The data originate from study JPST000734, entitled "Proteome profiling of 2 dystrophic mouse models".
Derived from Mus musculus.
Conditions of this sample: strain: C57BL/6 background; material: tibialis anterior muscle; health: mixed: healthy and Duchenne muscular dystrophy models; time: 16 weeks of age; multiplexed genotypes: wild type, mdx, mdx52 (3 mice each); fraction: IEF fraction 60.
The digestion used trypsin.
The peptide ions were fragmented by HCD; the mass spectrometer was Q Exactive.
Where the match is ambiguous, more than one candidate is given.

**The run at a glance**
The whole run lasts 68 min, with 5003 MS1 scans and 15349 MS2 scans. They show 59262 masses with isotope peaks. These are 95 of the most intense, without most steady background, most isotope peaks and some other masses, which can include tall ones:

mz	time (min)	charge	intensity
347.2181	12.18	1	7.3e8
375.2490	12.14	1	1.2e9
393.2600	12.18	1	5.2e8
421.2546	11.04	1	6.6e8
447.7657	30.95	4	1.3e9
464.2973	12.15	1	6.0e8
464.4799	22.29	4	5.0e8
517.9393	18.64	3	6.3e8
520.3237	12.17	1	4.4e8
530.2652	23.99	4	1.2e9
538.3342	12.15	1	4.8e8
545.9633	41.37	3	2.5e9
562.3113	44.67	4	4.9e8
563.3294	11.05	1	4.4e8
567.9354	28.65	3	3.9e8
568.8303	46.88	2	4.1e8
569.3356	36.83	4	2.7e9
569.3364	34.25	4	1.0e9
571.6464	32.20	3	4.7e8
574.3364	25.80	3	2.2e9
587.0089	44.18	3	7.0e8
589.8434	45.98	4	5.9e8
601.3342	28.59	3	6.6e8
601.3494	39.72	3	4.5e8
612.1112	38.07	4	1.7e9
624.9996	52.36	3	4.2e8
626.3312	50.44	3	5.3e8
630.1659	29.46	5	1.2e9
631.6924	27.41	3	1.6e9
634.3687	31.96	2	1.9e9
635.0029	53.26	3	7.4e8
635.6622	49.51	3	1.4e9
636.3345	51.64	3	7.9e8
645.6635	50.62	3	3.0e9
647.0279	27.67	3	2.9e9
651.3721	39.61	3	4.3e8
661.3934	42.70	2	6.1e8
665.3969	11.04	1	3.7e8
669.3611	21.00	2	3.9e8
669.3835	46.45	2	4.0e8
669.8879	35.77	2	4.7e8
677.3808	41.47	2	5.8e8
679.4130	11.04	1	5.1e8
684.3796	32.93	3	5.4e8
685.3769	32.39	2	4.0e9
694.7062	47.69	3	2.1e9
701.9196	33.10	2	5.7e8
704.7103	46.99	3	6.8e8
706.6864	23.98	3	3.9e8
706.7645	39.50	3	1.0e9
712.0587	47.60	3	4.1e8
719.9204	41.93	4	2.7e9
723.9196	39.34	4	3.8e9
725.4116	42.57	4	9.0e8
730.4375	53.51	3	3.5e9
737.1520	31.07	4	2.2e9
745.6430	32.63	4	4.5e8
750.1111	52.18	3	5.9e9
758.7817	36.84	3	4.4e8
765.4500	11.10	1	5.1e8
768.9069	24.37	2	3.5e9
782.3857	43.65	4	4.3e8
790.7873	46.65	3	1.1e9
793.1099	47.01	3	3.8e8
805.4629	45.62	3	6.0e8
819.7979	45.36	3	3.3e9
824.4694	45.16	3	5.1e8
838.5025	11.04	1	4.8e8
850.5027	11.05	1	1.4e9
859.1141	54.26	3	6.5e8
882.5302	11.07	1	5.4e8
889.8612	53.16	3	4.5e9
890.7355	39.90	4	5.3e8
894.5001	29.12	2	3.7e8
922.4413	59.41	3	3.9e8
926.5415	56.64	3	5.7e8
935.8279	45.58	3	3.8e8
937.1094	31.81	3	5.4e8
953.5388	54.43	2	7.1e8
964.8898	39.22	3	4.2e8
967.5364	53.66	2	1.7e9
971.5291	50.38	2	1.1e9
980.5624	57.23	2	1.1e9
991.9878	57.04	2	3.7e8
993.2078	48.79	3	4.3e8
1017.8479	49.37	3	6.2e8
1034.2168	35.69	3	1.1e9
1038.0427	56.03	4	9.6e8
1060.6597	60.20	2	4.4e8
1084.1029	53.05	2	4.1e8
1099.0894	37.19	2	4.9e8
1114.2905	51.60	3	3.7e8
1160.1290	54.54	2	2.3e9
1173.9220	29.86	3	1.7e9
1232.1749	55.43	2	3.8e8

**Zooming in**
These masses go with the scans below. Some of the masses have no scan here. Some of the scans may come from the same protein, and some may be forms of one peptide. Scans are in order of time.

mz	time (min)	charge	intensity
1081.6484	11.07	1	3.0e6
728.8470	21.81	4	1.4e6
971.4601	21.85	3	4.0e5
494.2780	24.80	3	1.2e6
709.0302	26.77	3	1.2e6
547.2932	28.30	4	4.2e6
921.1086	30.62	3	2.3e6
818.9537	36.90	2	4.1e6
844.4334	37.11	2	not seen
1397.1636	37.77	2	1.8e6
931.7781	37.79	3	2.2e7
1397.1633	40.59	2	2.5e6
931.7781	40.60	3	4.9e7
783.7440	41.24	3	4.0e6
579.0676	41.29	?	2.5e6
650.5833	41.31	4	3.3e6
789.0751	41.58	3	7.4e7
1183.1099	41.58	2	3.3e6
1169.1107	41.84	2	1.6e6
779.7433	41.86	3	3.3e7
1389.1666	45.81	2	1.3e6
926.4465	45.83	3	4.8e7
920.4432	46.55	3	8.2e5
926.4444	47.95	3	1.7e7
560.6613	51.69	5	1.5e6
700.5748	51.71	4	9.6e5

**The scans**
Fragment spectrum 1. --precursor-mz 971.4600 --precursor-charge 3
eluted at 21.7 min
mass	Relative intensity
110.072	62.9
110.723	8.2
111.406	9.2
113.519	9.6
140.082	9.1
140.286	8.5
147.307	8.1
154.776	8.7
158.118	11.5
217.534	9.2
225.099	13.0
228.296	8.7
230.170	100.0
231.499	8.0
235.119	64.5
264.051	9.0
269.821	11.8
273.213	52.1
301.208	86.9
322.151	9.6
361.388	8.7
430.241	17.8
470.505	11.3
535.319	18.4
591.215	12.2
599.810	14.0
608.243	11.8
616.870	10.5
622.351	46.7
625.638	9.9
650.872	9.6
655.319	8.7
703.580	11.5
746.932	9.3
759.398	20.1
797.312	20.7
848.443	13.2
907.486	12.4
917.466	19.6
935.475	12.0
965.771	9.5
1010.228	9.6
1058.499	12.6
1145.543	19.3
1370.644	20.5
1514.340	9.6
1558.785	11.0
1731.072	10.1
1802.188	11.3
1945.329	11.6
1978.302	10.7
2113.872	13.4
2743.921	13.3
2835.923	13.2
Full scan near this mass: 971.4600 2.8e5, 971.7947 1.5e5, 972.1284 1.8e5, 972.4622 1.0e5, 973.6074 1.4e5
Peaks accounted for: y4 (430.241) | y7 +SLE (759.398) | y10 +SPD (1058.499) | y11 +S (1145.543) | y13 +PQ (1370.644) | b1 +[TMT6plex]-A (301.208) | b3 +PH (535.319) | b4 +S (622.351) | b6 +PE (848.443) | b7 +S (935.475) | b7-H2O (917.466) | a1 (273.213) | a7 (907.486) | precursor-NH3³⁺ (965.771) | int(HS) (225.099) | int(PH) (235.119) | int(PHS) (322.151) | int(PGHSDN) (608.243) | imm(H) (110.072) | whole tag (230.170)
Leading candidate: [TMT6plex]-APHSPESPGHSDNPQSSPDSLEASPR, probability 90%

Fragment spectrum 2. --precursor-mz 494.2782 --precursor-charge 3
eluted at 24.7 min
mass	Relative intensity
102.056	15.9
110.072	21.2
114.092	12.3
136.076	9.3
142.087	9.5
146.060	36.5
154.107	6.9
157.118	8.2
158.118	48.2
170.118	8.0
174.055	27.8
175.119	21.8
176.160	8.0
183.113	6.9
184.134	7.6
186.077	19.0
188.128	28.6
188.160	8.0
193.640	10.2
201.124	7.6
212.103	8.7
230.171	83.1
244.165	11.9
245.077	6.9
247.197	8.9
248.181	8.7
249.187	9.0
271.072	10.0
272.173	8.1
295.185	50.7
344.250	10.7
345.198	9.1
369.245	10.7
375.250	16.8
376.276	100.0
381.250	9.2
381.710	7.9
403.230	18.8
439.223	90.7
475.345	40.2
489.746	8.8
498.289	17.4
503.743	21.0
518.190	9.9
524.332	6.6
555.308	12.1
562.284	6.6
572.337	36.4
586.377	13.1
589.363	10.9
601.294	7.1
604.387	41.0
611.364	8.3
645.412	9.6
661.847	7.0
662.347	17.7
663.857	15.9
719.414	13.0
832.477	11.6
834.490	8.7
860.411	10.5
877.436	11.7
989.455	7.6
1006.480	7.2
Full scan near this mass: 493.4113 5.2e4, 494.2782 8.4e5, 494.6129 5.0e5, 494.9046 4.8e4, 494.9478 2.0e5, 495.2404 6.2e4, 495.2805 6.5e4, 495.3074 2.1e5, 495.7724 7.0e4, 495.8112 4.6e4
Peaks accounted for: y1 +K[TMT6plex] (376.276) | y2 +V (475.345) | y3 +E (604.387) | y4 +D (719.414) | b1²⁺ +[TMT6plex]-R (193.640) | b4²⁺ +W[Dioxidation]GT (381.710) | b5 +D (877.436) | b5²⁺ (439.223) | b6 +E (1006.480) | b6²⁺ (503.743) | y3-H2O (586.377) | b5-NH3 (860.411) | b6-NH3 (989.455) | imm(E) (102.056) | whole tag (230.171)
Leading candidate: [TMT6plex]-RW[Dioxidation]GTDEVK[TMT6plex], probability 85% / another sequence or form, probability 15%

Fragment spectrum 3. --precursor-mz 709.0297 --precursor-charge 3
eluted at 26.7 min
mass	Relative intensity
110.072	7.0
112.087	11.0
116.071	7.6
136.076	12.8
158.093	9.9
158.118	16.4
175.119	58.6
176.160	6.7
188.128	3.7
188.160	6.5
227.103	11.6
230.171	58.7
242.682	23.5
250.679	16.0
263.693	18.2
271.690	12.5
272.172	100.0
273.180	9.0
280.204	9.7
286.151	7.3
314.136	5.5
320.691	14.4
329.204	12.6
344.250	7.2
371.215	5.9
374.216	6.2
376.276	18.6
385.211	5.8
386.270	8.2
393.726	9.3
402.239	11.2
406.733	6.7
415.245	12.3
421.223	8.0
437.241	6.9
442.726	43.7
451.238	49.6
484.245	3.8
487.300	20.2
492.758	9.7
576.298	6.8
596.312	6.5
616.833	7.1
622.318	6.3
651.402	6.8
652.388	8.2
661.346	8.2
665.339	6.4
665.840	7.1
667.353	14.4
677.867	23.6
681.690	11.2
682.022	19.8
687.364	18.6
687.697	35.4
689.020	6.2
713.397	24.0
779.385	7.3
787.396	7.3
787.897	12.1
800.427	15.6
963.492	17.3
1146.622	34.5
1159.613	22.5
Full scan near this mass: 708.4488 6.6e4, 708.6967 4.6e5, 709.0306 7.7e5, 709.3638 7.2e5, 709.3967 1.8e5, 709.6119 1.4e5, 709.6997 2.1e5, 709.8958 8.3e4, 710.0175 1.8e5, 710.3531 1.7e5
Peaks accounted for: y1 +R (175.119) | y3 +AQ (374.216) | y4 +L (487.300) | y6 +PE (713.397) | y7 +S (800.427) | y8 +Y (963.492) | b1 +[TMT6plex]-R (386.270) | b2²⁺ +R (271.690) | b3²⁺ +D (329.204) | b4²⁺ +E (393.726) | b5²⁺ +D (451.238) | y1-NH3 (158.093) | y2-NH3 (286.151) | y10-CH4SO (1159.613) | b3-NH3²⁺ (320.691) | b4-NH3²⁺ (385.211) | b5-NH3²⁺ (442.726) | precursor-CH4SO³⁺ (687.364) | int(SPE) (314.136) | imm(R-NH3) (112.087) | imm(Y) (136.076) | whole tag (230.171) | precursor-CH4SO³⁺ isotope (687.697)
Leading candidate: [TMT6plex]-RRDEDM[Oxidation]LYSPELAQR selected as M+1, probability 99%

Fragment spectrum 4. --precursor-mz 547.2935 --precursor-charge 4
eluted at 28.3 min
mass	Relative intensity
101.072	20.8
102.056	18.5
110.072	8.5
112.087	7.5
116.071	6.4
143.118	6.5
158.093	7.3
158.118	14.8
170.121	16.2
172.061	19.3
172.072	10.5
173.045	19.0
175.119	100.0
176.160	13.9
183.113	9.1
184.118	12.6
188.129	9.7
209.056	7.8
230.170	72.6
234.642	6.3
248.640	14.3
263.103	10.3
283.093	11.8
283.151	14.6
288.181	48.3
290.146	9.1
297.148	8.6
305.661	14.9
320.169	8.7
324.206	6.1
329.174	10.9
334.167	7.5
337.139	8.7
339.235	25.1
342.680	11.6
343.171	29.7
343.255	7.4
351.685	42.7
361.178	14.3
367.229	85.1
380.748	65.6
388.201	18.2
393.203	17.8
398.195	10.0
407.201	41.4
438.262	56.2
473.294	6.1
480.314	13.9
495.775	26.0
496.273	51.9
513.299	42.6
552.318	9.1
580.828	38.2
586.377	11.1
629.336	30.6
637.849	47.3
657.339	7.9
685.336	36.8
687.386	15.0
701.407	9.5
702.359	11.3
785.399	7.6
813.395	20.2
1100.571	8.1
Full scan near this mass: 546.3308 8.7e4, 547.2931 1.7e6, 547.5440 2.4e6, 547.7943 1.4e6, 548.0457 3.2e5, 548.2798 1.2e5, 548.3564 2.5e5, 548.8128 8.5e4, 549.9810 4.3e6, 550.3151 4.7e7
Peaks accounted for: no ion series assigned
Leading candidate: unknown

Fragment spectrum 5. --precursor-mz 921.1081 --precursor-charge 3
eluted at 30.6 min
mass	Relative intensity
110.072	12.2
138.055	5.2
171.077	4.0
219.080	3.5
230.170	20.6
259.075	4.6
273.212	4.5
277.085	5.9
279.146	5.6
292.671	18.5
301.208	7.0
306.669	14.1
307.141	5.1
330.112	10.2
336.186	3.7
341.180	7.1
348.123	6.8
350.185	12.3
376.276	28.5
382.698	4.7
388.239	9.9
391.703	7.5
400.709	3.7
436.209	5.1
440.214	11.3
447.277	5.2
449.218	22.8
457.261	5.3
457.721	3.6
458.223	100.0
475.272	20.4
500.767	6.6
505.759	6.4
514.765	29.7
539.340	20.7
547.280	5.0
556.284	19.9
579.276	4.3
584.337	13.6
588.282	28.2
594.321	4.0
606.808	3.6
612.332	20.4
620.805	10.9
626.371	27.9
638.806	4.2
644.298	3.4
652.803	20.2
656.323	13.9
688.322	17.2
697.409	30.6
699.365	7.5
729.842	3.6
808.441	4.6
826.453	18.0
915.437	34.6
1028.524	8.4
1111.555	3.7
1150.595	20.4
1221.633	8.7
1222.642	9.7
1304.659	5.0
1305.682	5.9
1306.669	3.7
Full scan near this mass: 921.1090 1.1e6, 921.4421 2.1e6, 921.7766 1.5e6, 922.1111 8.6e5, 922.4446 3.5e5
Peaks accounted for: y1 +K[TMT6plex] (376.276) | y2 +Y (539.340) | y3 +S (626.371) | y4 +A (697.409) | y5 +E (826.453) | b1 +[TMT6plex]-A (301.208) | b2 +S (388.239) | b3 +S (475.272) | b4 +H (612.332) | b4²⁺ (306.669) | b5 +S (699.365) | b5²⁺ (350.185) | b6²⁺ +T (400.709) | b7 +D (915.437) | b7²⁺ (458.223) | b8 +L (1028.524) | b8²⁺ (514.765) | y5-H2O (808.441) | b3-H2O (457.261) | b4-H2O (594.321) | b5-H2O²⁺ (341.180) | b6-H2O²⁺ (391.703) | b7-H2O²⁺ (449.218) | b8-H2O²⁺ (505.759) | a1 (273.212) | a3 (447.277) | a4 (584.337) | imm(H) (110.072) | whole tag (230.170)
Leading candidate: [TMT6plex]-ASSHSTDLMEAMAMGSVEASYK[TMT6plex], probability 90%

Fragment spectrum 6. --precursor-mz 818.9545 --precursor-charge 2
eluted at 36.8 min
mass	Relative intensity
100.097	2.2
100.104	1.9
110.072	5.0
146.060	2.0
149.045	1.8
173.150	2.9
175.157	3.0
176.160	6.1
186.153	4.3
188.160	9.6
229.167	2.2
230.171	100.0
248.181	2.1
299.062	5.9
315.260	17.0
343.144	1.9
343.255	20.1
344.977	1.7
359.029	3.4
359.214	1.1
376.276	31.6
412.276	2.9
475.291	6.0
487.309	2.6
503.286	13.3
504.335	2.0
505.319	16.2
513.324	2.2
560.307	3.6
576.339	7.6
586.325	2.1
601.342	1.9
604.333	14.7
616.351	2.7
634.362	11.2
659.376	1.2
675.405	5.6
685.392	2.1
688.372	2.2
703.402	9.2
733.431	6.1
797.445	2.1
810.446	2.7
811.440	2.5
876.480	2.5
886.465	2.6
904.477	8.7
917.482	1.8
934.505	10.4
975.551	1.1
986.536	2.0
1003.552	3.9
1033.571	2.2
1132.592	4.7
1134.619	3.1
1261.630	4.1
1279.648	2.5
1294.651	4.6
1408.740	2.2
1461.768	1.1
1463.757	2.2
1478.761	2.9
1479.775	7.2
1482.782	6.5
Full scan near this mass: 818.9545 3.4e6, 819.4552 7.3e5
Peaks accounted for: y1 +K[TMT6plex] (376.276) | y2 +E (505.319) | y3 +E (634.362) | y4 +V (733.431) | y6 +NS (934.505) | y7 +V (1033.571) | y8 +T (1134.619) | y9 +C[Carbamidomethyl] (1294.651) | b1 +[TMT6plex]-L (343.255) | b2 +C[Carbamidomethyl] (503.286) | b3 +T (604.333) | b4 +V (703.402) | b6 +NS (904.477) | b7 +V (1003.552) | b8 +E (1132.592) | b9 +E (1261.630) | y2-H2O (487.309) | y3-H2O (616.351) | y6-NH3 (917.482) | b3-H2O (586.325) | b4-H2O (685.392) | b6-H2O (886.465) | a1 (315.260) | a2 (475.291) | a3 (576.339) | a4 (675.405) | a6 (876.480) | a7 (975.551) | precursor-NH3²⁺ (810.446) | whole tag (230.171)
Leading candidate: [TMT6plex]-LC[Carbamidomethyl]TVNSVEEK[TMT6plex], probability 99%

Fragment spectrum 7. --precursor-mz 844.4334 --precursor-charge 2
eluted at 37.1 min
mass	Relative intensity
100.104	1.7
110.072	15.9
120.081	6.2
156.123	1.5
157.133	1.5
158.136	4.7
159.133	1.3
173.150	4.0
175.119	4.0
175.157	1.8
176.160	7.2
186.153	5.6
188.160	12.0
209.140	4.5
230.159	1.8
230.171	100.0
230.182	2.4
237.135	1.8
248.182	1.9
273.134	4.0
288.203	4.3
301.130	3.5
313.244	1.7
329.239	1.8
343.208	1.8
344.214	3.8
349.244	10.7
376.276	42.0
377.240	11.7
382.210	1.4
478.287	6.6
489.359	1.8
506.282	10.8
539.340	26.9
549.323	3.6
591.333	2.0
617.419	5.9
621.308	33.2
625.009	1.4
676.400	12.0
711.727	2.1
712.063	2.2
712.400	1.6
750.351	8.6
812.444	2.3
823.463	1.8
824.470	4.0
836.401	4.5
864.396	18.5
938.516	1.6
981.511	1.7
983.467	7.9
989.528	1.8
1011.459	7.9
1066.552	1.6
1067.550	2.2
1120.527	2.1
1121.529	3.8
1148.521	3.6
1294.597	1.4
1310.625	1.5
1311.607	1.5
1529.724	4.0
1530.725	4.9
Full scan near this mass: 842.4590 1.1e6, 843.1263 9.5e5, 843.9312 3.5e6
Peaks accounted for: y1 +K[TMT6plex] (376.276) | y2 +Y (539.340) | y3 +H (676.400) | y4 +F (823.463) | y6 +EN (1066.552) | y8 +ED (1310.625) | b1 +[TMT6plex]-F (377.240) | b2 +E (506.282) | b3 +D (621.308) | b4 +E (750.351) | b5 +N (864.396) | b6 +F (1011.459) | b7 +H (1148.521) | a1 (349.244) | a2 (478.287) | a5 (836.401) | a6 (983.467) | a7 (1120.527) | int(HY-CO) (273.134) | int(HY) (301.130) | imm(H) (110.072) | imm(F) (120.081) | whole tag (230.171) | y4 isotope (824.470) | y6 isotope (1067.550) | a7 isotope (1121.529)
Leading candidate: [TMT6plex]-FEDENFHYK[TMT6plex] selected as M+1, probability 99%

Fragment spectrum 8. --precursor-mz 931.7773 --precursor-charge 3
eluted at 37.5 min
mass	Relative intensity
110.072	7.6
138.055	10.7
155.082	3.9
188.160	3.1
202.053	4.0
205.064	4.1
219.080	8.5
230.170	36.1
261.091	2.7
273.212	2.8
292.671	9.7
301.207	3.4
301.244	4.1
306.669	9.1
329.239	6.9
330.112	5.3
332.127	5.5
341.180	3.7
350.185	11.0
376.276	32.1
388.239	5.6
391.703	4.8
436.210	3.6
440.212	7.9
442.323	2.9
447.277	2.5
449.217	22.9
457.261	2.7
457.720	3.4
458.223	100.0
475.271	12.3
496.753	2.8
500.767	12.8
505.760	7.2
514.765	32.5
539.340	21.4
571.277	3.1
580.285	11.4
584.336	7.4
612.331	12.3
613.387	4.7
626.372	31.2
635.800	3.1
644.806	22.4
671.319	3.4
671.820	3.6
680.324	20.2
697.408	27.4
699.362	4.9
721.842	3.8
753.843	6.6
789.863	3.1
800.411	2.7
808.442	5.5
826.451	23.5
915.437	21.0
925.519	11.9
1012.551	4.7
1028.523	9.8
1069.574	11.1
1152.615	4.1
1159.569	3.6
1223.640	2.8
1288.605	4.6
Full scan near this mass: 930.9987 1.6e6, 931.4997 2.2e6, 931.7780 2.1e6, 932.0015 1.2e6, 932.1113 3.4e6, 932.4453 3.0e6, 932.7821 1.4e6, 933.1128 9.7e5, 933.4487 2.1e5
Relative to scan 5, the neutral mass is about 32.01 Da heavier. Shared peaks include that scan's b7²⁺, b8, b8²⁺, y1, y2, y3, y4 and y5.
Peaks accounted for: y1 +K[TMT6plex] (376.276) | y2 +Y (539.340) | y3 +S (626.372) | y4 +A (697.408) | y5 +E (826.451) | y6 +V (925.519) | y7 +S (1012.551) | y8 +G (1069.574) | b1 +[TMT6plex]-A (301.207) | b2 +S (388.239) | b3 +S (475.271) | b4 +H (612.331) | b4²⁺ (306.669) | b5 +S (699.362) | b5²⁺ (350.185) | b6 +T (800.411) | b7 +D (915.437) | b7²⁺ (458.223) | b8 +L (1028.523) | b8²⁺ (514.765) | b9 +M (1159.569) | b9²⁺ (580.285) | b10 +E (1288.605) | b10²⁺ (644.806) | b11²⁺ +A (680.324) | b12²⁺ +M[Oxidation] (753.843) | y5-H2O (808.442) | y9-CH4SO (1152.615) | y10-CH4SO (1223.640) | b3-H2O (457.261) | b5-H2O²⁺ (341.180) | b6-H2O²⁺ (391.703) | b7-H2O²⁺ (449.217) | b8-H2O²⁺ (505.760) | b9-H2O²⁺ (571.277) | b10-H2O²⁺ (635.800) | b11-H2O²⁺ (671.319) | a1 (273.212) | a3 (447.277) | a4 (584.336) | int(M[Oxidation]G) (205.064) | int(AM[Oxidation]) (219.080) | int(ME) (261.091) | int(MEA) (332.127) | imm(H) (110.072) | whole tag (230.170) | b11-H2O²⁺ isotope (671.820)
Leading candidate: [TMT6plex]-ASSHSTDLMEAM[Oxidation]AM[Oxidation]GSVEASYK[TMT6plex], probability 99%

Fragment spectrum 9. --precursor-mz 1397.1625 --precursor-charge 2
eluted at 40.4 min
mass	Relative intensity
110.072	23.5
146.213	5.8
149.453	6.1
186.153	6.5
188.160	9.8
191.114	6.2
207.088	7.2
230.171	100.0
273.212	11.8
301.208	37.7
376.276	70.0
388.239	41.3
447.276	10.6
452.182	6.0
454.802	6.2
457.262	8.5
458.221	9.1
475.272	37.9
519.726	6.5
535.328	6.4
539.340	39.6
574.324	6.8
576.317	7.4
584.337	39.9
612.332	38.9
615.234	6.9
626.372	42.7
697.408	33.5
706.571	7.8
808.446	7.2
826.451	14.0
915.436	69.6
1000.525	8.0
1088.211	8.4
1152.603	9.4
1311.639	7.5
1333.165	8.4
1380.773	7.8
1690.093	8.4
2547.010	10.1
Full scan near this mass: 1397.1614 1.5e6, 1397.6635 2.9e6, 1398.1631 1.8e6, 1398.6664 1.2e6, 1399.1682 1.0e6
Peaks accounted for: y1 +K[TMT6plex] (376.276) | y2 +Y (539.340) | y3 +S (626.372) | y4 +A (697.408) | y5 +E (826.451) | b1 +[TMT6plex]-A (301.208) | b2 +S (388.239) | b3 +S (475.272) | b4 +H (612.332) | b7 +STD (915.436) | y5-H2O (808.446) | b3-H2O (457.262) | b11-CH4SO (1311.639) | a1 (273.212) | a3 (447.276) | a4 (584.337) | imm(H) (110.072) | whole tag (230.171)
Leading candidate: [TMT6plex]-ASSHSTDLM[Oxidation]EAMAM[Oxidation]GSVEASYK[TMT6plex], probability 30% / [TMT6plex]-ASSHSTDLMEAM[Oxidation]AM[Oxidation]GSVEASYK[TMT6plex], probability 30% / [TMT6plex]-ASSHSTDLM[Oxidation]EAM[Oxidation]AMGSVEASYK[TMT6plex], probability 30%
The site of the modification is ambiguous.

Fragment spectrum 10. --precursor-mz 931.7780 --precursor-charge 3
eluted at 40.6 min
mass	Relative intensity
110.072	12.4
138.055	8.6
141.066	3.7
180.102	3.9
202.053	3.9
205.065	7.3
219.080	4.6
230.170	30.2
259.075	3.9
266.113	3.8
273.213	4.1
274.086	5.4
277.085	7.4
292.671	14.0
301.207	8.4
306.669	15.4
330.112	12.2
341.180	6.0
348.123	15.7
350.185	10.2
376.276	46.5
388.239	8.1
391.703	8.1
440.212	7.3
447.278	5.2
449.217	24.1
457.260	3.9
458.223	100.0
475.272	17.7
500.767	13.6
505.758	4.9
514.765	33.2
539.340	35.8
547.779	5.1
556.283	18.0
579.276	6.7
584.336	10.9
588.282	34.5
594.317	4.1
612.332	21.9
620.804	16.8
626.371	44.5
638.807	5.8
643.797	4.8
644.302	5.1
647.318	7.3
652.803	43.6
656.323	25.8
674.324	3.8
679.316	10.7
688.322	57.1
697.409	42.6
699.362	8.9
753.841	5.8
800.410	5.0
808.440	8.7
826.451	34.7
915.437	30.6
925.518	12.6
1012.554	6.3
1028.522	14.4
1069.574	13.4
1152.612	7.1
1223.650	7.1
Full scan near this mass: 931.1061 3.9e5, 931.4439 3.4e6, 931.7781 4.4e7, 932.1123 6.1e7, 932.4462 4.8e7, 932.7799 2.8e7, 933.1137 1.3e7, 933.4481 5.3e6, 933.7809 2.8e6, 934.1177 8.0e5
The same precursor as scan 8, but 3 min later. A modification may sit on another residue here, which would move the fragments between the two sites. Recurring here: scan 8's y1, y2, y3, y4, y5, y6, y7 and y8.
Peaks accounted for: y1 +K[TMT6plex] (376.276) | y2 +Y (539.340) | y3 +S (626.371) | y4 +A (697.409) | y5 +E (826.451) | y6 +V (925.518) | y7 +S (1012.554) | y8 +G (1069.574) | b1 +[TMT6plex]-A (301.207) | b2 +S (388.239) | b3 +S (475.272) | b4 +H (612.332) | b4²⁺ (306.669) | b5 +S (699.362) | b5²⁺ (350.185) | b6 +T (800.410) | b7 +D (915.437) | b7²⁺ (458.223) | b8 +L (1028.522) | b8²⁺ (514.765) | b9²⁺ +M[Oxidation] (588.282) | b10²⁺ +E (652.803) | b11²⁺ +A (688.322) | b12²⁺ +M (753.841) | y5-H2O (808.440) | y9-CH4SO (1152.612) | y10-CH4SO (1223.650) | b3-H2O (457.260) | b4-H2O (594.317) | b5-H2O²⁺ (341.180) | b6-H2O²⁺ (391.703) | b7-H2O²⁺ (449.217) | b8-H2O²⁺ (505.758) | b9-H2O²⁺ (579.276) | b10-H2O²⁺ (643.797) | b11-H2O²⁺ (679.316) | a1 (273.213) | a3 (447.278) | a4 (584.336) | int(M[Oxidation]G) (205.065) | int(AM[Oxidation]) (219.080) | int(M[Oxidation]E-H2O) (259.075) | int(M[Oxidation]E) (277.085) | int(M[Oxidation]EA-H2O) (330.112) | int(M[Oxidation]EA) (348.123) | imm(H) (110.072) | whole tag (230.170) | b10-H2O²⁺ isotope (644.302)
Leading candidate: [TMT6plex]-ASSHSTDLM[Oxidation]EAMAM[Oxidation]GSVEASYK[TMT6plex], probability 95%

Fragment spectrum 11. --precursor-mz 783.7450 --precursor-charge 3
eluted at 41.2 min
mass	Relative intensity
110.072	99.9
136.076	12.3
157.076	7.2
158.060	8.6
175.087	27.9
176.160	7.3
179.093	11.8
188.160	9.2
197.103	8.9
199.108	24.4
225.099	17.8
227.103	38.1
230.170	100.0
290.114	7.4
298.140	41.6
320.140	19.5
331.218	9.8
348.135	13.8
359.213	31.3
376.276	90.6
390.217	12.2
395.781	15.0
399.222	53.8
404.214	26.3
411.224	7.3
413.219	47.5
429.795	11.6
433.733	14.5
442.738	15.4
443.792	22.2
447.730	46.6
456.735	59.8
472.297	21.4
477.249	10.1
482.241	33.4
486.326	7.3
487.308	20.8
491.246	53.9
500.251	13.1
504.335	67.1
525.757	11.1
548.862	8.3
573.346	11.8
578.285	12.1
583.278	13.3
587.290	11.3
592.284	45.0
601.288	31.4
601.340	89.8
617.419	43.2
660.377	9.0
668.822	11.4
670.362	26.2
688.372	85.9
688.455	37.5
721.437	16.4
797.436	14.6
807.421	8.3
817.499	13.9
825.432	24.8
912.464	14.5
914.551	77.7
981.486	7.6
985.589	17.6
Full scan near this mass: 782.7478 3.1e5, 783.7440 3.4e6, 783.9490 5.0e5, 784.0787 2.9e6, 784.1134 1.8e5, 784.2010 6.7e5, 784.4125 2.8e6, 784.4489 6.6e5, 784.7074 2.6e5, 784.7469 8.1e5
Peaks accounted for: y1 +K[TMT6plex] (376.276) | y2 +Q (504.335) | y3 +L (617.419) | y4 +A (688.455) | y5 +E (817.499) | y6 +P (914.551) | y7 +A (985.589) | b1 +[TMT6plex]-E (359.213) | b2 +L (472.297) | b3 +E (601.340) | b4 +S (688.372) | b5 +H (825.432) | b5²⁺ (413.219) | b6 +S (912.464) | b6²⁺ (456.735) | b7²⁺ +S (500.251) | b8²⁺ +W[Oxidation] (601.288) | y2-H2O (486.326) | y2-NH3 (487.308) | b4-H2O (670.362) | b5-H2O (807.421) | b5-H2O²⁺ (404.214) | b6-H2O²⁺ (447.730) | b7-H2O (981.486) | b7-H2O²⁺ (491.246) | b8-H2O²⁺ (592.284) | a1 (331.218) | a3 (573.346) | a4 (660.377) | a5 (797.436) | int(SH-CO) (197.103) | int(PE-CO) (199.108) | int(SH) (225.099) | int(PE) (227.103) | int(SW[Oxidation]) (290.114) | int(APE) (298.140) | int(PEAL) (411.224) | imm(H) (110.072) | imm(Y) (136.076) | whole tag (230.170)
Leading candidate: [TMT6plex]-ELESHSSW[Oxidation]YAPEALQK[TMT6plex], probability 90%

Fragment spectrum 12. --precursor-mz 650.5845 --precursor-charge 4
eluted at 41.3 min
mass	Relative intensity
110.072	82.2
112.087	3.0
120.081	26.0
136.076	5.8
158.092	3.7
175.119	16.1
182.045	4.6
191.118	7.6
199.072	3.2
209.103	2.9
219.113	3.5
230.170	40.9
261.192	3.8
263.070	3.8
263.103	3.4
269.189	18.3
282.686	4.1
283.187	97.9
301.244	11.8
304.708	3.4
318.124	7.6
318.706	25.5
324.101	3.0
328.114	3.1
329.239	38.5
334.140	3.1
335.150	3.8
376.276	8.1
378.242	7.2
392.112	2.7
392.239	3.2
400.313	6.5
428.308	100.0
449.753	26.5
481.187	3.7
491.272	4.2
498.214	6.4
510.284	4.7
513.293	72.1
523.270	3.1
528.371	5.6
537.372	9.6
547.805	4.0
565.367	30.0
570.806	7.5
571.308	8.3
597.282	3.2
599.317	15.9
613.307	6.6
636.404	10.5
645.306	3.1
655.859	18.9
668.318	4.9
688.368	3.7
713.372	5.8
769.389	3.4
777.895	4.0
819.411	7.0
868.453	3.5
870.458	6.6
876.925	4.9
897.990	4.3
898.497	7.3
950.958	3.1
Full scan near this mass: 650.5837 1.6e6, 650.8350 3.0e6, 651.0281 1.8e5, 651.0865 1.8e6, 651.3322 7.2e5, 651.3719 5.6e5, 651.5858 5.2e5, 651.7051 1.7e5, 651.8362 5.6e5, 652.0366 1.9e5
Peaks accounted for: y1 +R (175.119) | y2 +C[Carbamidomethyl] (335.150) | y3 +Y (498.214) | y4 +V (597.282) | y5 +A (668.318) | y6²⁺ +K[TMT6plex] (513.293) | y7²⁺ +D (570.806) | y8²⁺ +G (599.317) | y9²⁺ +L (655.859) | y10²⁺ +D (713.372) | y11²⁺ +E (777.895) | b1 +[TMT6plex]-V (329.239) | b2 +V (428.308) | b3 +H (565.367) | b3²⁺ (283.187) | b4 +A (636.404) | b4²⁺ (318.706) | b5²⁺ +F (392.239) | b6 +D (898.497) | b6²⁺ (449.753) | b7²⁺ +M[Oxidation] (523.270) | b9²⁺ +ED (645.306) | y1-NH3 (158.092) | y2-NH3 (318.124) | y3-NH3 (481.187) | a1 (301.244) | a2 (400.313) | a3 (537.372) | int(AF-CO) (191.118) | int(HA) (209.103) | int(AF) (219.113) | int(DM[Oxidation]) (263.070) | int(FD) (263.103) | int(YC[Carbamidomethyl]) (324.101) | int(AFD) (334.140) | int(DM[Oxidation]E) (392.112) | int(K[TMT6plex]AV) (528.371) | imm(H) (110.072) | imm(R-NH3) (112.087) | imm(F) (120.081) | imm(Y) (136.076) | whole tag (230.170) | y7²⁺ isotope (571.308)
Leading candidate: [TMT6plex]-VVHAFDM[Oxidation]EDLGDK[TMT6plex]AVYC[Carbamidomethyl]R, probability 99%

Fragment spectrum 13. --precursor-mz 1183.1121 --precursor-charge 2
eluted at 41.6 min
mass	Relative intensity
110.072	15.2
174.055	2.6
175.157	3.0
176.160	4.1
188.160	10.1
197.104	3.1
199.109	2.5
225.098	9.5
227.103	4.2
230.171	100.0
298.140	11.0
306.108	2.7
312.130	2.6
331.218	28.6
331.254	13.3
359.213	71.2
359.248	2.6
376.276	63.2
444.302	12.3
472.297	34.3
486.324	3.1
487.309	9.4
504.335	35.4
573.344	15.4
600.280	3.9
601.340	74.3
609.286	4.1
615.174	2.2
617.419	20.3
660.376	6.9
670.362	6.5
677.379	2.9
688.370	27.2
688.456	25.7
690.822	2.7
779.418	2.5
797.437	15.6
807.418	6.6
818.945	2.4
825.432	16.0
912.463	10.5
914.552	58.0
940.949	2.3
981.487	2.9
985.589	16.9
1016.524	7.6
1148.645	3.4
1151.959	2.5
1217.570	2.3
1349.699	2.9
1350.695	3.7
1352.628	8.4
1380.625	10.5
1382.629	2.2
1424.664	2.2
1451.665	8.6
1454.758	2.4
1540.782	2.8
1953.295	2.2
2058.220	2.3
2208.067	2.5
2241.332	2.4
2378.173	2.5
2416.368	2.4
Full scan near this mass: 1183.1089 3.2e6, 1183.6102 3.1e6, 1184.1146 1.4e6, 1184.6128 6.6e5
Relative to scan 11, this peptide measures about 16.00 Da heavier. The peaks in common include scan 11's b5, b6, y1, y2, y3, y4, y6 and y7. Shifted by that mass, divided by the ion's charge: scan 11's b8²⁺ to 609.286.
Peaks accounted for: y1 +K[TMT6plex] (376.276) | y2 +Q (504.335) | y3 +L (617.419) | y4 +A (688.456) | y6 +PE (914.552) | y7 +A (985.589) | y8 +Y (1148.645) | y11 +SSW[Dioxidation] (1540.782) | b1 +[TMT6plex]-E (359.213) | b2 +L (472.297) | b3 +E (601.340) | b4 +S (688.370) | b5 +H (825.432) | b6 +S (912.463) | b8 +SW[Dioxidation] (1217.570) | b8²⁺ (609.286) | b9 +Y (1380.625) | b9²⁺ (690.822) | b10 +A (1451.665) | y1-NH3 (359.248) | y2-H2O (486.324) | y2-NH3 (487.309) | y9-NH3 (1349.699) | b4-H2O (670.362) | b5-H2O (807.418) | b7-H2O (981.487) | b8-H2O²⁺ (600.280) | a1 (331.218) | a2 (444.302) | a3 (573.344) | a4 (660.376) | a5 (797.437) | a9 (1352.628) | int(SH-CO) (197.104) | int(PE-CO) (199.109) | int(SH) (225.098) | int(PE) (227.103) | int(APE) (298.140) | int(SW[Dioxidation]) (306.108) | int(SHS) (312.130) | imm(H) (110.072) | whole tag (230.171) | y9-NH3 isotope (1350.695)
Leading candidate: [TMT6plex]-ELESHSSW[Dioxidation]YAPEALQK[TMT6plex], probability 90%

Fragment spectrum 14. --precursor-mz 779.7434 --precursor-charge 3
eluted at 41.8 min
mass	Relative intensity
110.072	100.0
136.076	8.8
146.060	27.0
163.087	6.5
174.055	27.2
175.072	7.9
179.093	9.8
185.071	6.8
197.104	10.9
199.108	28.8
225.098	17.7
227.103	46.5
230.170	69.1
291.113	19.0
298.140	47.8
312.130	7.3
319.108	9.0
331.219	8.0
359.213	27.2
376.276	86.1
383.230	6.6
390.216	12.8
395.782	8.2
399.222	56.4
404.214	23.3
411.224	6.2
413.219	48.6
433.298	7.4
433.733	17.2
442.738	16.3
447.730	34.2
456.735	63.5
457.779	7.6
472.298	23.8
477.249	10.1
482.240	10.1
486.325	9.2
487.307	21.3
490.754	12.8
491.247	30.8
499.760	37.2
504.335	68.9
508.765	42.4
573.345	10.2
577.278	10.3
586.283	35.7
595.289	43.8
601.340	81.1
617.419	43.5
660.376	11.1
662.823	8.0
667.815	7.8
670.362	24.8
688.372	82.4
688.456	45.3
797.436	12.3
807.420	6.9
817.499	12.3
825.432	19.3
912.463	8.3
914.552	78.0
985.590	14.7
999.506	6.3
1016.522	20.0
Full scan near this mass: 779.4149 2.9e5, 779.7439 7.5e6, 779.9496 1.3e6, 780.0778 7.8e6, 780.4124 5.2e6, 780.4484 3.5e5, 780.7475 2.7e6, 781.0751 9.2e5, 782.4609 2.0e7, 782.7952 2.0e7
Relative to scan 11, the neutral mass is about 12.00 Da lighter. The peaks in common include that scan's b6²⁺, y1, y2, y3, y4, y5, y6 and y7. Moved by the same mass, divided by the ion's charge: that scan's b8²⁺ to 595.289.
Peaks accounted for: y1 +K[TMT6plex] (376.276) | y2 +Q (504.335) | y3 +L (617.419) | y4 +A (688.456) | y5 +E (817.499) | y6 +P (914.552) | y6²⁺ (457.779) | y7 +A (985.590) | b1 +[TMT6plex]-E (359.213) | b2 +L (472.298) | b3 +E (601.340) | b4 +S (688.372) | b5 +H (825.432) | b5²⁺ (413.219) | b6 +S (912.463) | b6²⁺ (456.735) | b8²⁺ +SW[Trp->Kynurenin] (595.289) | y2-H2O (486.325) | y2-NH3 (487.307) | b4-H2O (670.362) | b5-H2O (807.420) | b5-H2O²⁺ (404.214) | b6-H2O²⁺ (447.730) | b7-H2O²⁺ (491.247) | b8-H2O²⁺ (586.283) | b9-H2O²⁺ (667.815) | a1 (331.219) | a3 (573.345) | a4 (660.376) | a5 (797.436) | int(SS) (175.072) | int(SH-CO) (197.104) | int(PE-CO) (199.108) | int(SH) (225.098) | int(PE) (227.103) | int(APE) (298.140) | int(SHS) (312.130) | int(PEAL) (411.224) | imm(H) (110.072) | imm(Y) (136.076) | whole tag (230.170)
Leading candidate: [TMT6plex]-ELESHSSW[Trp->Kynurenin]YAPEALQK[TMT6plex], probability 90%

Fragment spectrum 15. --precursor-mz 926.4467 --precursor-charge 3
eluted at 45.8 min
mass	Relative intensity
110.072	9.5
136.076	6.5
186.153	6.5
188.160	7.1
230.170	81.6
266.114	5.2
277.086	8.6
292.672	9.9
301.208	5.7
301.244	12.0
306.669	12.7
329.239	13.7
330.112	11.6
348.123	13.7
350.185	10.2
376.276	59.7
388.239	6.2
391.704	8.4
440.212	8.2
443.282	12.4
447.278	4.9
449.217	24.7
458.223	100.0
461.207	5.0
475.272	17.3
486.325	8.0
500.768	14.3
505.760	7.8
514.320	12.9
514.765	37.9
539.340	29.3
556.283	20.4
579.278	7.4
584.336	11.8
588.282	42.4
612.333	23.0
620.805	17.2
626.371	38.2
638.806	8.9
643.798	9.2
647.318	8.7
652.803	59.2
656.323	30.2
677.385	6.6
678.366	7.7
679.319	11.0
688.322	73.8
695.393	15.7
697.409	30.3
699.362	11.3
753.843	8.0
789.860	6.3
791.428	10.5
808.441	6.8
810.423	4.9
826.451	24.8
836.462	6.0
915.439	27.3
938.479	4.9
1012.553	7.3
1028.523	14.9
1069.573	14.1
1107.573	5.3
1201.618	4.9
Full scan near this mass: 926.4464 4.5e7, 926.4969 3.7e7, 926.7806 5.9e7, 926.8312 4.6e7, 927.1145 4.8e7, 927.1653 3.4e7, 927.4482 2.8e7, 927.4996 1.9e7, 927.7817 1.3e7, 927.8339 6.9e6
Against scan 8, the neutral mass is about 15.99 Da lighter. Shared peaks include that scan's b12²⁺, y1, y2, y3, y4, y5, y7 and y8.
Peaks accounted for: y1 +K[TMT6plex] (376.276) | y2 +Y (539.340) | y3 +S (626.371) | y4 +A (697.409) | y5 +E (826.451) | y7 +SV (1012.553) | y8 +G (1069.573) | b1 +[TMT6plex]-A (301.208) | b2 +S (388.239) | b3 +S (475.272) | b4 +H (612.333) | b4²⁺ (306.669) | b5 +S (699.362) | b5²⁺ (350.185) | b7 +TD (915.439) | b7²⁺ (458.223) | b8 +L (1028.523) | b8²⁺ (514.765) | b9²⁺ +M[Oxidation] (588.282) | b10²⁺ +E (652.803) | b11²⁺ +A (688.322) | b12²⁺ +M (753.843) | y5-H2O (808.441) | b6-H2O²⁺ (391.704) | b7-H2O²⁺ (449.217) | b8-H2O²⁺ (505.760) | b9-H2O²⁺ (579.278) | b10-H2O²⁺ (643.798) | b11-H2O²⁺ (679.319) | a3 (447.278) | a4 (584.336) | int(M[Oxidation]E) (277.086) | int(M[Oxidation]EA-H2O) (330.112) | int(M[Oxidation]EA) (348.123) | int(LM[Oxidation]EA) (461.207) | imm(H) (110.072) | imm(Y) (136.076) | whole tag (230.170)
Leading candidate: [TMT6plex]-ASSHSTDLM[Oxidation]EAMAMGSVEASYK[TMT6plex], probability 99%

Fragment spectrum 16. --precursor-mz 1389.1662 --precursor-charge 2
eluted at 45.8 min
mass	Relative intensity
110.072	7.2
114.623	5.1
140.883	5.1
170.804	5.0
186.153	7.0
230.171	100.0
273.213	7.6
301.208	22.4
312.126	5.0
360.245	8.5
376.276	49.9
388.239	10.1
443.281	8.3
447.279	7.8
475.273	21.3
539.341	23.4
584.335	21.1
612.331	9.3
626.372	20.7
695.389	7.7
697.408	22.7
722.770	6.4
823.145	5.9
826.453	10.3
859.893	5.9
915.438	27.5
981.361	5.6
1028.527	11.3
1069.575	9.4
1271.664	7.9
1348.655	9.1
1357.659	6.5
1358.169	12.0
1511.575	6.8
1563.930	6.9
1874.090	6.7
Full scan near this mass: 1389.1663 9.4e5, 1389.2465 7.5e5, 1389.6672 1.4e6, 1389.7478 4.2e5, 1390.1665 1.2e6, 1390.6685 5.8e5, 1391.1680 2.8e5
The same neutral mass as scan 15, at another charge and at about the same time. Recurring here: that scan's b7, b8, y1, y2, y3, y4, y5 and y8.
Peaks accounted for: y1 +K[TMT6plex] (376.276) | y2 +Y (539.341) | y3 +S (626.372) | y4 +A (697.408) | y5 +E (826.453) | y8 +GSV (1069.575) | y10 +AM (1271.664) | b1 +[TMT6plex]-A (301.208) | b2 +S (388.239) | b3 +S (475.273) | b4 +H (612.331) | b7 +STD (915.438) | b8 +L (1028.527) | a1 (273.213) | a2 (360.245) | a3 (447.279) | a4 (584.335) | imm(H) (110.072) | whole tag (230.171)
Leading candidate: [TMT6plex]-ASSHSTDLM[Oxidation]EAMAMGSVEASYK[TMT6plex], probability 50% / [TMT6plex]-ASSHSTDLMEAM[Oxidation]AMGSVEASYK[TMT6plex], probability 40% / [TMT6plex]-ASSHSTDLMEAMAM[Oxidation]GSVEASYK[TMT6plex], probability 5%
The site of the modification is ambiguous.

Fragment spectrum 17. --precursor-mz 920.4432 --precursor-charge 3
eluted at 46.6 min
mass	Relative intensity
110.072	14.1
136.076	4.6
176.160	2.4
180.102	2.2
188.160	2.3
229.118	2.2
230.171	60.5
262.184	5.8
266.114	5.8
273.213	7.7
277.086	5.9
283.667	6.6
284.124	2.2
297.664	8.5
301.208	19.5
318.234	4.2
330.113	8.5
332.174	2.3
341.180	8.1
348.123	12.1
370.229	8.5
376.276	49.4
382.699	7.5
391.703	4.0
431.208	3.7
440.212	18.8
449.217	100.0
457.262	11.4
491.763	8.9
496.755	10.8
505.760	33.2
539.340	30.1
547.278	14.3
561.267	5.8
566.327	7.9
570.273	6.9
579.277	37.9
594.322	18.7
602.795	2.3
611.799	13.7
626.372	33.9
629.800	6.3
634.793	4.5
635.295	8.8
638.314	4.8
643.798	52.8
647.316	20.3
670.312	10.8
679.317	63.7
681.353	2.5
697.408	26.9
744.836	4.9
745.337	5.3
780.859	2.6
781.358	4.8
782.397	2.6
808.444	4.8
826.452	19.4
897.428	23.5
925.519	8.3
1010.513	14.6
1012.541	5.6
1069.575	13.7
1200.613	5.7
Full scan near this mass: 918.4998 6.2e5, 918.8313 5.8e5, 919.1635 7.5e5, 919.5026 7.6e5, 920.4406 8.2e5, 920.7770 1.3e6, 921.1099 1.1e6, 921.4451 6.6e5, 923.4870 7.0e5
Against scan 15, this peptide measures about 18.01 Da lighter. The peaks in common include that scan's b1, y1, y2, y3, y4, y5 and y8. Shifted by that mass, divided by the ion's charge: scan 15's b2 to 370.229, b3 to 457.262, b4 to 594.322, b4²⁺ to 297.664, b5 to 681.353.
Peaks accounted for: y1 +K[TMT6plex] (376.276) | y2 +Y (539.340) | y3 +S (626.372) | y4 +A (697.408) | y5 +E (826.452) | y6 +V (925.519) | y8 +GS (1069.575) | y9 +M (1200.613) | b1 +[TMT6plex]-A (301.208) | b2 +S[Dehydrated] (370.229) | b3 +S (457.262) | b4 +H (594.322) | b4²⁺ (297.664) | b5 +S (681.353) | b5²⁺ (341.180) | b6 +T (782.397) | b6²⁺ (391.703) | b7 +D (897.428) | b7²⁺ (449.217) | b8 +L (1010.513) | b8²⁺ (505.760) | b9²⁺ +M[Oxidation] (579.277) | b10²⁺ +E (643.798) | b11²⁺ +A (679.317) | b12²⁺ +M (744.836) | y5-H2O (808.444) | b5-H2O²⁺ (332.174) | b6-H2O²⁺ (382.699) | b7-H2O²⁺ (440.212) | b8-H2O²⁺ (496.755) | b9-H2O²⁺ (570.273) | b10-H2O²⁺ (634.793) | b11-H2O²⁺ (670.312) | a1 (273.213) | a4 (566.327) | int(DL) (229.118) | int(M[Oxidation]E) (277.086) | int(M[Oxidation]EA-H2O) (330.113) | int(M[Oxidation]EA) (348.123) | imm(H) (110.072) | imm(Y) (136.076) | whole tag (230.171) | b12²⁺ isotope (745.337)
Leading candidate: [TMT6plex]-AS[Dehydrated]SHSTDLM[Oxidation]EAMAMGSVEASYK[TMT6plex], probability 70% / [TMT6plex]-ASS[Dehydrated]HSTDLM[Oxidation]EAMAMGSVEASYK[TMT6plex], probability 15% / another sequence or form, probability 15%
The site of the modification is ambiguous.

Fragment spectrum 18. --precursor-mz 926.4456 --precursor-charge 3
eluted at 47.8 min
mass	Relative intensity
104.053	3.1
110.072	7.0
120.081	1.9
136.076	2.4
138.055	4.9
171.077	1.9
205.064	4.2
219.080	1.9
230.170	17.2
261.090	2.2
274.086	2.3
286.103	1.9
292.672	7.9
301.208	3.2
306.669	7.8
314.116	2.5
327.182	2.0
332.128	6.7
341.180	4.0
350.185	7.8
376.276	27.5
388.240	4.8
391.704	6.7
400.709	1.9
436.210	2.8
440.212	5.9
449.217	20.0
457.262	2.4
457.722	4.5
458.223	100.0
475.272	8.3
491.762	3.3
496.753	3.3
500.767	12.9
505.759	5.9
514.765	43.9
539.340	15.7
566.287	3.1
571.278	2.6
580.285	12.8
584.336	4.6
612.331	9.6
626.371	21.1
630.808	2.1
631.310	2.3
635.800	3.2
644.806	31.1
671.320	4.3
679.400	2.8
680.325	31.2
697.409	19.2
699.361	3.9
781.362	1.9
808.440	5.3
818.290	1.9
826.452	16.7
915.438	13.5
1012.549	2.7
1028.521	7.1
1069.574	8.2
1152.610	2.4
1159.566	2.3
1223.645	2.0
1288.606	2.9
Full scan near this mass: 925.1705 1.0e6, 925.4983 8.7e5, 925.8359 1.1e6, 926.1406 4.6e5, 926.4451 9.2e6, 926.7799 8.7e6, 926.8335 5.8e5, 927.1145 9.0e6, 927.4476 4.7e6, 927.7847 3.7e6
Same precursor as scan 15, but 2 min later. A modification may sit on another residue here, which would move the fragments between the two sites. Recurring here: scan 15's b8²⁺, y1, y2, y3, y4, y5, y7 and y8.
Peaks accounted for: y1 +K[TMT6plex] (376.276) | y2 +Y (539.340) | y3 +S (626.371) | y4 +A (697.409) | y5 +E (826.452) | y7 +SV (1012.549) | y8 +G (1069.574) | b1 +[TMT6plex]-A (301.208) | b2 +S (388.240) | b3 +S (475.272) | b4 +H (612.331) | b4²⁺ (306.669) | b5 +S (699.361) | b5²⁺ (350.185) | b6²⁺ +T (400.709) | b7 +D (915.438) | b7²⁺ (458.223) | b8 +L (1028.521) | b8²⁺ (514.765) | b9 +M (1159.566) | b9²⁺ (580.285) | b10 +E (1288.606) | b10²⁺ (644.806) | b11²⁺ +A (680.325) | b13²⁺ +MA (781.362) | y4-H2O (679.400) | y5-H2O (808.440) | y9-CH4SO (1152.610) | y10-CH4SO (1223.645) | b3-H2O (457.262) | b5-H2O²⁺ (341.180) | b6-H2O²⁺ (391.704) | b7-H2O²⁺ (449.217) | b8-H2O²⁺ (505.759) | b9-H2O²⁺ (571.278) | b10-H2O²⁺ (635.800) | b11-H2O²⁺ (671.320) | a4 (584.336) | int(M[Oxidation]G) (205.064) | int(AM[Oxidation]) (219.080) | int(ME) (261.090) | int(MEA-H2O) (314.116) | int(MEA) (332.128) | imm(M) (104.053) | imm(H) (110.072) | imm(Y) (136.076) | whole tag (230.170)
Leading candidate: [TMT6plex]-ASSHSTDLMEAMAM[Oxidation]GSVEASYK[TMT6plex], probability 90% / [TMT6plex]-ASSHSTDLMEAM[Oxidation]AMGSVEASYK[TMT6plex], probability 10%
The site of the modification is ambiguous.

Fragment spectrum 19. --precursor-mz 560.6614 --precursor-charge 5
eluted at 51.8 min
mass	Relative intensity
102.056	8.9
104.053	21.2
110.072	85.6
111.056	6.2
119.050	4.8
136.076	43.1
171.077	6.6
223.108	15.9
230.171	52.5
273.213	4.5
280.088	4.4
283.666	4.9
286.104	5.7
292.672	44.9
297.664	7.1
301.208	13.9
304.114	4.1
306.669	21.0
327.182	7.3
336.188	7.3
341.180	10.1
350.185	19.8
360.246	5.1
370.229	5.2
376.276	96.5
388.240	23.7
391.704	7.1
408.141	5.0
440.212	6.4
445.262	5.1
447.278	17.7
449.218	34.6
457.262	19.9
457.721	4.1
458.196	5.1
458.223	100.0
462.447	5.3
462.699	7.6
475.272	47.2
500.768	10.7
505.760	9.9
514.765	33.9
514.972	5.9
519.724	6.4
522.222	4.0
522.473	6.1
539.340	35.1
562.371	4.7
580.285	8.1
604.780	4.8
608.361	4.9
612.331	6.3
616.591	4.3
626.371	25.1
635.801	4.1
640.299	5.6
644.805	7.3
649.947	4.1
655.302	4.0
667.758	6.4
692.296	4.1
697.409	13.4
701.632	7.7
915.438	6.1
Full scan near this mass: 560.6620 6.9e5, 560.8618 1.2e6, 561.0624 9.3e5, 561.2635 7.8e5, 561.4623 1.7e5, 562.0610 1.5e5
Compared with scan 5, the neutral mass is about 37.97 Da heavier. The peaks in common include scan 5's b5²⁺, b7, b7²⁺, b8²⁺, y1, y2, y3 and y4.
Peaks accounted for: y1 +K[TMT6plex] (376.276) | y2 +Y (539.340) | y3 +S (626.371) | y4 +A (697.409) | y10²⁺ (655.302) | b1 +[TMT6plex]-A (301.208) | b2 +S (388.240) | b3 +S (475.272) | b4 +H (612.331) | b4²⁺ (306.669) | b5²⁺ +S (350.185) | b7 +TD (915.438) | b7²⁺ (458.223) | b8²⁺ +L (514.765) | b9²⁺ +M (580.285) | b10²⁺ +E (644.805) | y3-H2O (608.361) | b2-H2O (370.229) | b3-H2O (457.262) | b4-H2O²⁺ (297.664) | b5-H2O²⁺ (341.180) | b6-H2O²⁺ (391.704) | b7-H2O²⁺ (449.218) | b8-H2O²⁺ (505.760) | b10-H2O²⁺ (635.801) | a1 (273.213) | a2 (360.246) | a3 (447.278) | int(STD-H2O) (286.104) | int(STD) (304.114) | imm(E) (102.056) | imm(M) (104.053) | imm(H) (110.072) | imm(Y) (136.076) | whole tag (230.171)
Leading candidate: [TMT6plex]-ASSHSTDLMEAMAMGSVEASYK[TMT6plex] and a calcium ion in place of two protons (+37.947 Da), position not fixed by the fragments, probability 90%

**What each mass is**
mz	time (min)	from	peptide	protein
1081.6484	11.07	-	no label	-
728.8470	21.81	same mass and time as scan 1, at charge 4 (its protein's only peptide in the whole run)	[TMT6plex]-APHSPESPGHSDNPQSSPDSLEASPR	Perm1 (rests on one peptide)
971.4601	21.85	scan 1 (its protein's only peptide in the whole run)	[TMT6plex]-APHSPESPGHSDNPQSSPDSLEASPR	Perm1 (rests on one peptide)
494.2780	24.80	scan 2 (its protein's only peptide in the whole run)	[TMT6plex]-RW[Dioxidation]GTDEVK[TMT6plex]	Anxa4 (rests on one peptide)
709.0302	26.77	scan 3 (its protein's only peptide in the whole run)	[TMT6plex]-RRDEDM[Oxidation]LYSPELAQR selected as M+1	Wbp11 (rests on one peptide)
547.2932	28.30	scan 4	no label	-
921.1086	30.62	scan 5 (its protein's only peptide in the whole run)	[TMT6plex]-ASSHSTDLMEAMAMGSVEASYK[TMT6plex]	Pkm (rests on one peptide)
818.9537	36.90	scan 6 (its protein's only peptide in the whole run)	[TMT6plex]-LC[Carbamidomethyl]TVNSVEEK[TMT6plex]	Smarca2 (or a close relative) (rests on one peptide)
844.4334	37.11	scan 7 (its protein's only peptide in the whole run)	[TMT6plex]-FEDENFHYK[TMT6plex] selected as M+1	Ppid (rests on one peptide)
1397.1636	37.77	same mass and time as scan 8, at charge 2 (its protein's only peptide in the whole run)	[TMT6plex]-ASSHSTDLMEAM[Oxidation]AM[Oxidation]GSVEASYK[TMT6plex]	Pkm (rests on one peptide)
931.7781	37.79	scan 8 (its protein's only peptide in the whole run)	[TMT6plex]-ASSHSTDLMEAM[Oxidation]AM[Oxidation]GSVEASYK[TMT6plex]	Pkm (rests on one peptide)
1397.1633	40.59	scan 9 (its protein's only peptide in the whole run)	[TMT6plex]-ASSHSTDLM[Oxidation]EAMAM[Oxidation]GSVEASYK[TMT6plex] (site uncertain)	Pkm (rests on one peptide)
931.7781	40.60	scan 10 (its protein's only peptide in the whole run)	[TMT6plex]-ASSHSTDLM[Oxidation]EAMAM[Oxidation]GSVEASYK[TMT6plex]	Pkm (rests on one peptide)
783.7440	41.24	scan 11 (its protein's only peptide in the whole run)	[TMT6plex]-ELESHSSW[Oxidation]YAPEALQK[TMT6plex]	Stim1 (rests on one peptide)
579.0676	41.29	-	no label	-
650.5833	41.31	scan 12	[TMT6plex]-VVHAFDM[Oxidation]EDLGDK[TMT6plex]AVYC[Carbamidomethyl]R	Cisd1
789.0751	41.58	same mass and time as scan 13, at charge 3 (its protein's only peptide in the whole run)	[TMT6plex]-ELESHSSW[Dioxidation]YAPEALQK[TMT6plex]	Stim1 (rests on one peptide)
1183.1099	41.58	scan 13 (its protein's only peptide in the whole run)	[TMT6plex]-ELESHSSW[Dioxidation]YAPEALQK[TMT6plex]	Stim1 (rests on one peptide)
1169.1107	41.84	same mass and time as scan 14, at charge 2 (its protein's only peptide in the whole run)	[TMT6plex]-ELESHSSW[Trp->Kynurenin]YAPEALQK[TMT6plex]	Stim1 (rests on one peptide)
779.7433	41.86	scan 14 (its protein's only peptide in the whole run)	[TMT6plex]-ELESHSSW[Trp->Kynurenin]YAPEALQK[TMT6plex]	Stim1 (rests on one peptide)
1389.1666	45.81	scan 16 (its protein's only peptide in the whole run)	[TMT6plex]-ASSHSTDLM[Oxidation]EAMAMGSVEASYK[TMT6plex] (site uncertain)	Pkm (rests on one peptide)
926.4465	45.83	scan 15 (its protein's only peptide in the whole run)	[TMT6plex]-ASSHSTDLM[Oxidation]EAMAMGSVEASYK[TMT6plex]	Pkm (rests on one peptide)
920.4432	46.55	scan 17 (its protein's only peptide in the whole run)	[TMT6plex]-AS[Dehydrated]SHSTDLM[Oxidation]EAMAMGSVEASYK[TMT6plex] (site uncertain)	Pkm (rests on one peptide)
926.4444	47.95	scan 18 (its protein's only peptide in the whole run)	[TMT6plex]-ASSHSTDLMEAMAM[Oxidation]GSVEASYK[TMT6plex] (site uncertain)	Pkm (rests on one peptide)
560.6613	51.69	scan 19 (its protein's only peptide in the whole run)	[TMT6plex]-ASSHSTDLMEAMAMGSVEASYK[TMT6plex] with a calcium ion in place of two protons (+37.947 Da); the site is not settled	Pkm (rests on one peptide)
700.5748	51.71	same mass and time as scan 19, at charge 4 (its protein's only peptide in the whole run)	[TMT6plex]-ASSHSTDLMEAMAMGSVEASYK[TMT6plex] and a calcium ion in place of two protons (+37.947 Da), position not fixed by the fragments	Pkm (rests on one peptide)